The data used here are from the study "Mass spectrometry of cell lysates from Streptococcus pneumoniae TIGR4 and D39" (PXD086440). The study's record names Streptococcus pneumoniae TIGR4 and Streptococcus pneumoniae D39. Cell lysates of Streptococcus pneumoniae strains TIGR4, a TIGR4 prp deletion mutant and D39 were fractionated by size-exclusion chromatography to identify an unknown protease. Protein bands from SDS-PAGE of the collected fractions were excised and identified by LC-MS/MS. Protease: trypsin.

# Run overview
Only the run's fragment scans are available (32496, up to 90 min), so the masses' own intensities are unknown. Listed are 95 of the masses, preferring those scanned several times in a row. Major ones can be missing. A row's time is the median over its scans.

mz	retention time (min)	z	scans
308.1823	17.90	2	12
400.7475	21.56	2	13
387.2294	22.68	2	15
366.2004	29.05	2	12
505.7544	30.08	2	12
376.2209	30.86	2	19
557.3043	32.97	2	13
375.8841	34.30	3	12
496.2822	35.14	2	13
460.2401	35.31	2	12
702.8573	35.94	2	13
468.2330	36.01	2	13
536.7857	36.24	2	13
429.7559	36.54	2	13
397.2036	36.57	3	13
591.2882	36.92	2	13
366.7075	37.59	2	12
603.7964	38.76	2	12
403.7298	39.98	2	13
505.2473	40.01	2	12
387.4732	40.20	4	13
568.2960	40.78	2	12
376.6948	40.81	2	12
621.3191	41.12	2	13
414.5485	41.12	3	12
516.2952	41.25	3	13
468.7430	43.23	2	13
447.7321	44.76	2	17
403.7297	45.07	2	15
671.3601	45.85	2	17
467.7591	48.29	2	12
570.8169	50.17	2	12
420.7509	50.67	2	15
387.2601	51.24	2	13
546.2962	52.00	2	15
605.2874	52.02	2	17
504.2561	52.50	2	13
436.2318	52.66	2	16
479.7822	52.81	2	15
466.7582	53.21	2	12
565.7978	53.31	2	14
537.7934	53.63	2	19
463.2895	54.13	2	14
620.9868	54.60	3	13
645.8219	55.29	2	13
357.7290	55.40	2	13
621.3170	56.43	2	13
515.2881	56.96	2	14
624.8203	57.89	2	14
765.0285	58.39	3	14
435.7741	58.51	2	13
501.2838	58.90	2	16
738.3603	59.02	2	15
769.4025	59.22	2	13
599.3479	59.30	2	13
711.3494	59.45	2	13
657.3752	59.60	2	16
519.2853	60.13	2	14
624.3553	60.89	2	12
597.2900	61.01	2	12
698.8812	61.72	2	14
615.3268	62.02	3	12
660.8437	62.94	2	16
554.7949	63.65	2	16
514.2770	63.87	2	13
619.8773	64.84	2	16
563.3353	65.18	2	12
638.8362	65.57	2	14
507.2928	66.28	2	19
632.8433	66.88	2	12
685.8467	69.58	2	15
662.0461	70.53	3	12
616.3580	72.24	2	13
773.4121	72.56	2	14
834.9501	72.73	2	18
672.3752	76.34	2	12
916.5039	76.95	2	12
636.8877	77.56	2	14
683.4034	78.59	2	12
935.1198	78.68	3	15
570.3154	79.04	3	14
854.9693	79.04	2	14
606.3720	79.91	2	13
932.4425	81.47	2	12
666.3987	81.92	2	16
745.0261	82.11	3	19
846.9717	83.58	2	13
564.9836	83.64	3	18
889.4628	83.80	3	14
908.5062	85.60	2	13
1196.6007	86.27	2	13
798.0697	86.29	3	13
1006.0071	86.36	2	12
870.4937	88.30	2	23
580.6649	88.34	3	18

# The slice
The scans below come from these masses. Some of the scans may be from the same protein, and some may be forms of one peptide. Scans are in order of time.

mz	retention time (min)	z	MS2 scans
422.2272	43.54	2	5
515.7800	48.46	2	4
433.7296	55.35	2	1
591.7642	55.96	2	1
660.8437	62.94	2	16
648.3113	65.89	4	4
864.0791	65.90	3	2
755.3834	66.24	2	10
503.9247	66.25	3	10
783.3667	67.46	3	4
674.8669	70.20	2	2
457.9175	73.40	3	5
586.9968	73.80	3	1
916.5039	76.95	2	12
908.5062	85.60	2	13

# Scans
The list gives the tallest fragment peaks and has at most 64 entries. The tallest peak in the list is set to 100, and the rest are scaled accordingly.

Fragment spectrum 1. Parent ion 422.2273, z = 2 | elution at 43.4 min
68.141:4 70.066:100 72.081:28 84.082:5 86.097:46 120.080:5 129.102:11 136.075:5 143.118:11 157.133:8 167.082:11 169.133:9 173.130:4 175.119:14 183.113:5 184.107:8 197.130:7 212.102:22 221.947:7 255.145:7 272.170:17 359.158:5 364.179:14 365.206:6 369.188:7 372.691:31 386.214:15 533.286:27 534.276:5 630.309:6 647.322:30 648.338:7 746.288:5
Assignments: 70.066 Imm-P; 72.081 Imm-V; 120.080 Imm-F; 169.133 a2; 175.119 y1; 184.107 int. PN-CO; 197.130 b2; 212.102 int. PN; 255.145 y2-NH3; 272.170 y2; 364.179 y6-NH3++; 369.188 y3-NH3; 372.691 y6++; 386.214 y3; 533.286 y4; 630.309 y5-NH3; 647.322 y5
Rank 1: VPNFNPR
Probability correct: 0.99
From: Glycosyl hydrolase family 32 N-terminal domain-containing protein (SPD_1166, A0A0H2ZMT6)

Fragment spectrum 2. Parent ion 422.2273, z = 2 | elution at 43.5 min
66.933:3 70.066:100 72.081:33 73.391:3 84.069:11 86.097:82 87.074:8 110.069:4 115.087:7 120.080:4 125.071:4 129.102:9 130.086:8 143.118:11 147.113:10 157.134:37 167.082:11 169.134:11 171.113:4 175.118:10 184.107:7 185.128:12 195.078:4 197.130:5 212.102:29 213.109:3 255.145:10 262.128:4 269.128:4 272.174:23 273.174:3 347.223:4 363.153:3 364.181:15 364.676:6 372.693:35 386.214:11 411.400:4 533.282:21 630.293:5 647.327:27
The same precursor as scan 1 and at about the same time. The peaks in common include scan 1's b2, y1, y2, y3, y4, y5 and y6++.
Assignments: 70.066 Imm-P; 72.081 Imm-V; 120.080 Imm-F; 169.134 a2; 175.118 y1; 184.107 int. PN-CO; 197.130 b2; 212.102 int. PN; 255.145 y2-NH3; 272.174 y2; 364.181 y6-NH3++; 372.693 y6++; 386.214 y3; 533.282 y4; 630.293 y5-NH3; 647.327 y5
Rank 1: VPNFNPR
Probability correct: 0.99
From: Glycosyl hydrolase family 32 N-terminal domain-containing protein (SPD_1166, A0A0H2ZMT6)

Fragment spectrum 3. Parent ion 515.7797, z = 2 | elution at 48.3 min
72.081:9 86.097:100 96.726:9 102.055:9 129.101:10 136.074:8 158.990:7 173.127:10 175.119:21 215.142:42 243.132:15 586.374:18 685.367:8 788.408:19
Assignments: 86.097 Imm-L/I; 102.055 Imm-E; 175.119 y1; 215.142 a2; 243.132 b2; 586.374 y5
Rank 1: IESDNALLR
Probability correct: 0.90
From: Glycosyl hydrolase family 32 N-terminal domain-containing protein (SPD_1166, A0A0H2ZMT6)

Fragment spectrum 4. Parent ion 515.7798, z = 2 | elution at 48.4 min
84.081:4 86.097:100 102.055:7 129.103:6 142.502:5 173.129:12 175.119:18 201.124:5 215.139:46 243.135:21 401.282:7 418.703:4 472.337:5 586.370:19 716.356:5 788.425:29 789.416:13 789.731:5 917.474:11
Same precursor as scan 3 and at about the same time. The peaks in common include scan 3's b2, y1 and y5.
Assignments: 86.097 Imm-L/I; 102.055 Imm-E; 175.119 y1; 215.139 a2; 243.135 b2; 401.282 y3; 586.370 y5; 788.425 y7; 917.474 y8
Rank 1: IESDNALLR
Probability correct: 0.99
From: Glycosyl hydrolase family 32 N-terminal domain-containing protein (SPD_1166, A0A0H2ZMT6)

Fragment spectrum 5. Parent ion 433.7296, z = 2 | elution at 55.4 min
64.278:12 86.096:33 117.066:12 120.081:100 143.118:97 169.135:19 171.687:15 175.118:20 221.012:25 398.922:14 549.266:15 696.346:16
Assignments: 86.096 Imm-L/I; 120.081 Imm-F; 143.118 a2; 175.118 y1; 696.346 y5
Rank 1: GIFNPYR
Probability correct: 0.40
From: Glycosyl hydrolase family 32 N-terminal domain-containing protein (SPD_1166, A0A0H2ZMT6), if the peptide is right

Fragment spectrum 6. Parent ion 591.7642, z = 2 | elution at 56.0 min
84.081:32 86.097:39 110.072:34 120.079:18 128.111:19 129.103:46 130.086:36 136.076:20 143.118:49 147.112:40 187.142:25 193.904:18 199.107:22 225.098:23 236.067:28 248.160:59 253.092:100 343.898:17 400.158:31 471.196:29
Assignments: 84.081 Imm-K-NH3; 110.072 Imm-H; 120.079 Imm-F; 129.103 y1-H2O; 130.086 y1-NH3; 136.076 Imm-Y; 147.112 y1; 225.098 a2; 248.160 y2; 253.092 b2; 400.158 b3; 471.196 b4
Rank 1: DHFAYWDTK
Probability correct: 0.99
From: Glycosyl hydrolase family 32 N-terminal domain-containing protein (SPD_1166, A0A0H2ZMT6)

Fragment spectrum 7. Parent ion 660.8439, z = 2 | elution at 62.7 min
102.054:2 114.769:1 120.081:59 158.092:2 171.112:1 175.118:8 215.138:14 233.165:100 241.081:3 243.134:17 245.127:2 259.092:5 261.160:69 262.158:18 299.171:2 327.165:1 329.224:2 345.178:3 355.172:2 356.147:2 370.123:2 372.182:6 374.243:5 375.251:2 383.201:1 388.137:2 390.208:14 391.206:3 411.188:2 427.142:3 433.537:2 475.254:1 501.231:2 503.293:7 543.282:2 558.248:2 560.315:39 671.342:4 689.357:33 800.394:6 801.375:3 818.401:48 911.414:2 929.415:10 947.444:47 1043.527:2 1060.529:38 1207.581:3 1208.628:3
Assignments: 102.054 Imm-E; 120.081 Imm-F; 158.092 y1-NH3; 171.112 int. GL; 175.118 y1; 215.138 int. LE-CO; 233.165 a2; 241.081 int. EE-H2O; 243.134 int. LE; 245.127 y2-NH3; 259.092 int. EE; 261.160 b2; 299.171 int. GLQ; 345.178 y6++; 370.123 int. EEE-H2O; 374.243 b3; 388.137 int. EEE; 390.208 y3; 503.293 b4; 543.282 y5-NH3; 560.315 y5; 671.342 y6-H2O; 689.357 y6; 800.394 b7-H2O; 801.375 y7-NH3; 818.401 b7; 947.444 y8; 1060.529 y9; 1207.581 y10
Rank 1: LFLEEEGLQSR
Probability correct: 0.99
From: Pyruvate oxidase (spxB, Q54970)

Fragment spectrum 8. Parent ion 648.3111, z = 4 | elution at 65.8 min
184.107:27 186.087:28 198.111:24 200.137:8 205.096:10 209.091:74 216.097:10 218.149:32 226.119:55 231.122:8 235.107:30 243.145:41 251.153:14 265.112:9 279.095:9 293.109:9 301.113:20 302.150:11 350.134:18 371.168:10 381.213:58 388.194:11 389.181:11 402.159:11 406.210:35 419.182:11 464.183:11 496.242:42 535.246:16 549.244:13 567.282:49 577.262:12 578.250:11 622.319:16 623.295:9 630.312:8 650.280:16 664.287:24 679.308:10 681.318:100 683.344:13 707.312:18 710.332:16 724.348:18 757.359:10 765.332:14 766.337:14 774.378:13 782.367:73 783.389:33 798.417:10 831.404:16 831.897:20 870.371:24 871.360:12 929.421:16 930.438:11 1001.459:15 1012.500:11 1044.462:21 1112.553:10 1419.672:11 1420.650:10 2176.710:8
Assignments: 186.087 int. NA; 205.096 int. FG; 216.097 int. TN; 218.149 y2; 226.119 b2-NH3; 235.107 int. YA; 243.145 b2; 279.095 int. DY; 301.113 int. NAD; 350.134 int. ADY; 381.213 y3; 388.194 b3-H2O; 389.181 b3-NH3; 402.159 int. TNAD; 406.210 b3; 496.242 y4; 535.246 b4; 567.282 y5; 622.319 b10++; 650.280 b5; 664.287 y6-NH3; 681.318 y6; 724.348 b12++; 765.332 y7-NH3; 782.367 y7; 831.404 b14++; 929.421 y8; 1044.462 y9
Rank 1: NKYEDTNKHLFGVDFTNADYAK
Probability correct: 0.99
From: Pyruvate oxidase (spxB, Q54970)

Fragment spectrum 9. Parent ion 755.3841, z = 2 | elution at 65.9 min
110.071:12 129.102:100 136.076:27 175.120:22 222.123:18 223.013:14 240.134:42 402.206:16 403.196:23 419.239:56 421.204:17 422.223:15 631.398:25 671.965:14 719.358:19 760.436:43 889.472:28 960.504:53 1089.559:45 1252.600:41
Assignments: 136.076 Imm-Y; 175.120 y1; 240.134 b2-H2O; 402.206 y3-NH3; 403.196 b3-H2O; 419.239 y3; 421.204 b3; 631.398 y5; 760.436 y6; 889.472 y7; 960.504 y8; 1089.559 y9; 1252.600 y10
Rank 1: EKYEAEELVPFR
Probability correct: 0.99
From: Pyruvate oxidase (spxB, Q54970)

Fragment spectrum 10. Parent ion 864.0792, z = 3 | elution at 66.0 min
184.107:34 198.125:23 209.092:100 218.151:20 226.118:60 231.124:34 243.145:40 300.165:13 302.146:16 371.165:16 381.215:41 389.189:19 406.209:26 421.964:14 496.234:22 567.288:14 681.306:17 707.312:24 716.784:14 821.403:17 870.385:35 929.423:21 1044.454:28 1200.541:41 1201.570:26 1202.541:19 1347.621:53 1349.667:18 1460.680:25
The same neutral mass as scan 8, at another charge and at about the same time. Shared peaks include scan 8's b2, b3, y2, y3, y4, y5, y8 and y9.
Assignments: 218.151 y2; 226.118 b2-NH3; 243.145 b2; 381.215 y3; 389.189 b3-NH3; 406.209 b3; 496.234 y4; 567.288 y5; 929.423 y8; 1044.454 y9; 1200.541 y11; 1347.621 y12; 1460.680 y13
Rank 1: NKYEDTNKHLFGVDFTNADYAK
Probability correct: 0.99
From: Pyruvate oxidase (spxB, Q54970)

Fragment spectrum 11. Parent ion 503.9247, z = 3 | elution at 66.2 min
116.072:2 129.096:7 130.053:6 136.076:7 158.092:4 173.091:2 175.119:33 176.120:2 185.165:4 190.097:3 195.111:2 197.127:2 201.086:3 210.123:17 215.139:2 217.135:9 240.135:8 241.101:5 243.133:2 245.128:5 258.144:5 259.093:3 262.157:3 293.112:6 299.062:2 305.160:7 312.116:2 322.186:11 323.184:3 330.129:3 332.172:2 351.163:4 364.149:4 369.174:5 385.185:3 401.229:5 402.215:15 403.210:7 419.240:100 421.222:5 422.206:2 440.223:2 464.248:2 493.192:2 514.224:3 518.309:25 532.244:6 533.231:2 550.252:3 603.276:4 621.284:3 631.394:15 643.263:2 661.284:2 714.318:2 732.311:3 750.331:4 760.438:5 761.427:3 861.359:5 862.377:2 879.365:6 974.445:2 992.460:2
Same neutral mass as scan 9, in a different charge state and at about the same time. Recurring here: scan 9's y1, y3, y5 and y6.
Assignments: 136.076 Imm-Y; 158.092 y1-NH3; 173.091 int. EA-CO; 175.119 y1; 197.127 int. VP; 201.086 int. EA; 210.123 y3++; 215.139 int. EL-CO; 217.135 int. PF-CO; 240.135 b2-H2O; 243.133 int. EL; 245.128 int. PF; 258.144 b2; 259.093 int. EE; 293.112 int. YE; 305.160 y2-NH3; 312.116 int. EAE-H2O; 322.186 y2; 330.129 int. EAE; 364.149 int. YEA; 401.229 y3-H2O; 402.215 y3-NH3; 419.240 y3; 493.192 int. YEAE; 518.309 y4; 532.244 b4-H2O; 533.231 b4-NH3; 550.252 b4; 603.276 b5-H2O; 621.284 b5; 631.394 y5; 732.311 b6-H2O; 750.331 b6; 760.438 y6; 861.359 b7-H2O; 879.365 b7; 974.445 b8-H2O; 992.460 b8
Rank 1: EKYEAEELVPFR
Probability correct: 0.99
From: Pyruvate oxidase (spxB, Q54970)

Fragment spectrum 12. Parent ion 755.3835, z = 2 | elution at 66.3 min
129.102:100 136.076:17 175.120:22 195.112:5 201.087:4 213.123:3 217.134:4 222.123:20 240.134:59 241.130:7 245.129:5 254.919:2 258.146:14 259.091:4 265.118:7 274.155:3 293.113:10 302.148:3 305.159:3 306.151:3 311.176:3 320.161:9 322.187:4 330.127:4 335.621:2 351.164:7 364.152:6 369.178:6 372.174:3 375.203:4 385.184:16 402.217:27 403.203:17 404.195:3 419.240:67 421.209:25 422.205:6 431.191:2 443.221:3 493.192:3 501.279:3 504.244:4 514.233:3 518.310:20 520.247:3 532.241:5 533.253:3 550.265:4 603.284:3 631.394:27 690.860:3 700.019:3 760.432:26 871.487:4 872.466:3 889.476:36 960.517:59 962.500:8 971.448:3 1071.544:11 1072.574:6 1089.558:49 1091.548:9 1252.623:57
The same neutral mass as scan 11, at another charge and at about the same time. The peaks in common include scan 11's b2, y1, y2, y3, y4, y5 and y6.
Assignments: 136.076 Imm-Y; 175.120 y1; 201.087 int. EA; 217.134 int. PF-CO; 240.134 b2-H2O; 245.129 int. PF; 258.146 b2; 259.091 int. EE; 265.118 int. YE-CO; 293.113 int. YE; 305.159 y2-NH3; 322.187 y2; 330.127 int. EAE; 364.152 int. YEA; 372.174 int. EEL; 402.217 y3-NH3; 403.203 b3-H2O; 419.240 y3; 421.209 b3; 431.191 b7-H2O++; 493.192 int. YEAE; 501.279 y4-NH3; 518.310 y4; 532.241 b4-H2O; 603.284 b5-H2O; 631.394 y5; 690.860 y11++; 760.432 y6; 889.476 y7; 960.517 y8; 1071.544 y9-H2O; 1089.558 y9; 1252.623 y10
Rank 1: EKYEAEELVPFR
Probability correct: 0.99
From: Pyruvate oxidase (spxB, Q54970)

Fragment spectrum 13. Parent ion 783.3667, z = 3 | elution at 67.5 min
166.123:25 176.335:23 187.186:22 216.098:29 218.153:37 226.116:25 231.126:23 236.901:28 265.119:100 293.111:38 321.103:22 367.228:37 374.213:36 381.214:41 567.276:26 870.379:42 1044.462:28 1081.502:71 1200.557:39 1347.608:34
Against scan 8, the neutral mass is about 242.14 Da lighter. Recurring here: scan 8's y2, y3, y5 and y9. Shifted by that mass: scan 8's b4 to 293.111 (b2 here).
Assignments: 216.098 int. TN; 218.153 y2; 265.119 a2; 293.111 b2; 381.214 y3; 567.276 y5; 870.379 b7-H2O; 1044.462 y9; 1200.557 y11; 1347.608 y12
Rank 1: YEDTNKHLFGVDFTNADYAK
Probability correct: 0.90
From: Pyruvate oxidase (spxB, Q54970)

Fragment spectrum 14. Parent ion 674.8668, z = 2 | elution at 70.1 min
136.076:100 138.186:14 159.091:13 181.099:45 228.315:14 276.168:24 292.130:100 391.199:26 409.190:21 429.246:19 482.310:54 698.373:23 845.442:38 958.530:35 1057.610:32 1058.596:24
Assignments: 136.076 Imm-Y; 292.130 b2; 391.199 b3; 482.310 y4; 698.373 y6; 845.442 y7; 958.530 y8; 1057.610 y9
Rank 1: YQVLFSEPLPR
Probability correct: 0.99
From: Glycosyl hydrolase family 32 N-terminal domain-containing protein (SPD_1166, A0A0H2ZMT6)

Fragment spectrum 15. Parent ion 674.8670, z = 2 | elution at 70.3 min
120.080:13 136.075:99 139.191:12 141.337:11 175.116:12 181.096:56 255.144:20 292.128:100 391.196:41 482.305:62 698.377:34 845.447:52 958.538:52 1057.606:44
The same precursor as scan 14 and at about the same time. Recurring here: that scan's b2, b3, y4, y6, y7, y8 and y9.
Assignments: 120.080 Imm-F; 136.075 Imm-Y; 175.116 y1; 255.144 y2-NH3; 292.128 b2; 391.196 b3; 482.305 y4; 698.377 y6; 845.447 y7; 958.538 y8; 1057.606 y9
Rank 1: YQVLFSEPLPR
Probability correct: 0.99
From: Glycosyl hydrolase family 32 N-terminal domain-containing protein (SPD_1166, A0A0H2ZMT6)

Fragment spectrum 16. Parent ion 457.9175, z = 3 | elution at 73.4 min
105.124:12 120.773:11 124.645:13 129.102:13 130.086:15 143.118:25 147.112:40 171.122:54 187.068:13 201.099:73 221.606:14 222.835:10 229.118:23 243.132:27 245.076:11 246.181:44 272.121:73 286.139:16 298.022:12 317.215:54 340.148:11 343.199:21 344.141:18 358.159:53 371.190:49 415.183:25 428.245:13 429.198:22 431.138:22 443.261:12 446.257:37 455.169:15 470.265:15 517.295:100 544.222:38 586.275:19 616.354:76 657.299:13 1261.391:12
Assignments: 129.102 y1-H2O; 130.086 y1-NH3; 147.112 y1; 229.118 int. DI; 243.132 b2; 245.076 int. ED; 246.181 y2; 272.121 int. AEA; 286.139 int. DAV; 317.215 y3; 340.148 b3-H2O; 344.141 int. DID; 358.159 b3; 371.190 int. VAEA; 415.183 int. DIDA; 428.245 y4-H2O; 446.257 y4; 517.295 y5; 586.275 b5; 616.354 y6; 657.299 b6
Rank 1: IEDIDAVVAEAVK
Probability correct: 0.99
From: Pyruvate oxidase (spxB, Q54970)

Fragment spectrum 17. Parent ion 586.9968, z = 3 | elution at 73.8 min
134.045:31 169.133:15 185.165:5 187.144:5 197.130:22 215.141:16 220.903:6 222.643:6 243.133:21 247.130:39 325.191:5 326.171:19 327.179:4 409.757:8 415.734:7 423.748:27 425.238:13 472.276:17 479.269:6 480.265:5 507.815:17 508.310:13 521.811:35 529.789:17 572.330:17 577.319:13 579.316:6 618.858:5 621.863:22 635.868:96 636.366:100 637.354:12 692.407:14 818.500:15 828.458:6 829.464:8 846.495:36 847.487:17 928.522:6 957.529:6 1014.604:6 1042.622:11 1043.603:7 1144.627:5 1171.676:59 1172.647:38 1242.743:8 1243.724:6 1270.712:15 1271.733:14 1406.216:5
Assignments: 134.045 y1; 187.144 a2; 197.130 b2-H2O; 215.141 b2; 243.133 int. LE; 247.130 y2; 325.191 b3-H2O; 326.171 b3-NH3; 423.748 b7++; 425.238 int. PVEV; 472.276 b8++; 480.265 b4; 521.811 b9++; 577.319 b10-H2O++; 635.868 b11++; 636.366 b5; 692.407 b12++; 818.500 a7; 829.464 b7-NH3; 846.495 b7; 1042.622 b9; 1171.676 b10; 1242.743 a11; 1270.712 b11
Rank 1: ITQHRPLPVEVLELD
Probability correct: 0.99
From: Pyruvate oxidase (spxB, Q54970)

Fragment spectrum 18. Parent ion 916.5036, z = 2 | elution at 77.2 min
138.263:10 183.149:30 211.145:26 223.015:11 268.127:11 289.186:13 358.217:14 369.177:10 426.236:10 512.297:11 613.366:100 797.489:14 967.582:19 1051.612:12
Assignments: 183.149 int. PL-CO; 211.145 int. PL; 268.127 b3-H2O; 289.186 y3; 613.366 y7; 797.489 y9; 967.582 y11
Rank 1: TSPLFATM(ox)GIALPGGIAAK
Probability correct: 0.60
From: Pyruvate oxidase (spxB, Q54970), if the peptide is right

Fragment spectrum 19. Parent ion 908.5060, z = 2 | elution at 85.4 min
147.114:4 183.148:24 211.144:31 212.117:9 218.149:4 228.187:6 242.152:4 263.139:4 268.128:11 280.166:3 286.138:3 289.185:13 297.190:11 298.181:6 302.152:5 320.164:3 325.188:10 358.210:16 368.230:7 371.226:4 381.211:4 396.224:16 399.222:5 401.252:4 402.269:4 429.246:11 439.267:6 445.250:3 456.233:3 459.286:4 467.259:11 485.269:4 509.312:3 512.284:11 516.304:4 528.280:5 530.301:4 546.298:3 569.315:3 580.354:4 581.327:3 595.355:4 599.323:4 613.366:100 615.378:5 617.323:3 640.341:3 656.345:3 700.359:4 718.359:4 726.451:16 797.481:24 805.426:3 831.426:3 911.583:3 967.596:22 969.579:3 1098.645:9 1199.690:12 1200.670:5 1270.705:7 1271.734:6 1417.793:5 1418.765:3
Assignments: 147.114 y1; 183.148 int. PL-CO; 211.144 int. PL; 218.149 y2; 268.128 b3-H2O; 286.138 b3; 289.185 y3; 302.152 int. MGI; 325.188 int. LPGG; 358.210 int. PLF; 371.226 a4; 381.211 b4-H2O; 396.224 int. PGGIA; 399.222 b4; 402.269 y4; 429.246 int. PLFA; 459.286 y5; 467.259 int. PGGIAA; 528.280 b5-H2O; 546.298 b5; 599.323 b6-H2O; 613.366 y7; 617.323 b6; 700.359 b7-H2O; 726.451 y8; 797.481 y9; 967.596 y11; 1098.645 y12; 1199.690 y13; 1270.705 y14; 1417.793 y15
Rank 1: TSPLFATMGIALPGGIAAK
Probability correct: 0.99
From: Pyruvate oxidase (spxB, Q54970)

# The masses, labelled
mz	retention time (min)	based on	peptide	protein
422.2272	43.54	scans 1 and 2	VPNFNPR	Glycosyl hydrolase family 32 N-terminal domain-containing protein (A0A0H2ZMT6)
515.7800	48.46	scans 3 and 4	IESDNALLR	Glycosyl hydrolase family 32 N-terminal domain-containing protein (A0A0H2ZMT6)
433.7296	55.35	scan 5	GIFNPYR (only a guess)	Glycosyl hydrolase family 32 N-terminal domain-containing protein (A0A0H2ZMT6), if the peptide is right
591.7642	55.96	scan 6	DHFAYWDTK	Glycosyl hydrolase family 32 N-terminal domain-containing protein (A0A0H2ZMT6)
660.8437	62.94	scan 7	LFLEEEGLQSR	spxB
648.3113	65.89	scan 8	NKYEDTNKHLFGVDFTNADYAK	spxB
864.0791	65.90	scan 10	NKYEDTNKHLFGVDFTNADYAK	spxB
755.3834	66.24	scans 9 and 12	EKYEAEELVPFR	spxB
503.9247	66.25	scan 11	EKYEAEELVPFR	spxB
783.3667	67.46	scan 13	YEDTNKHLFGVDFTNADYAK	spxB
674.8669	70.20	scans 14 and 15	YQVLFSEPLPR	Glycosyl hydrolase family 32 N-terminal domain-containing protein (A0A0H2ZMT6)
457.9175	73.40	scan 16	IEDIDAVVAEAVK	spxB
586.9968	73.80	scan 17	ITQHRPLPVEVLELD	spxB
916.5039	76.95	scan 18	TSPLFATM(ox)GIALPGGIAAK (uncertain)	spxB, if the peptide is right
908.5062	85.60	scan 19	TSPLFATMGIALPGGIAAK	spxB

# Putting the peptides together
- Scans 1, 2, 3, 4, 6, 14 and 15: 4 peptides of Glycosyl hydrolase family 32 N-terminal domain-containing protein (SPD_1166, A0A0H2ZMT6). These scans cover residues 184-190, 358-366, 424-434 and 460-468 of its 469 residues. Scan 5 may belong here too.
- Scans 7, 8, 9, 10, 11, 12, 13, 16, 17 and 19: 7 peptides of Pyruvate oxidase (spxB, Q54970). These scans cover residues 409-427, 476-497, 512-524, 538-552 and 566-588 of its 591 residues. Scan 18 may belong here too.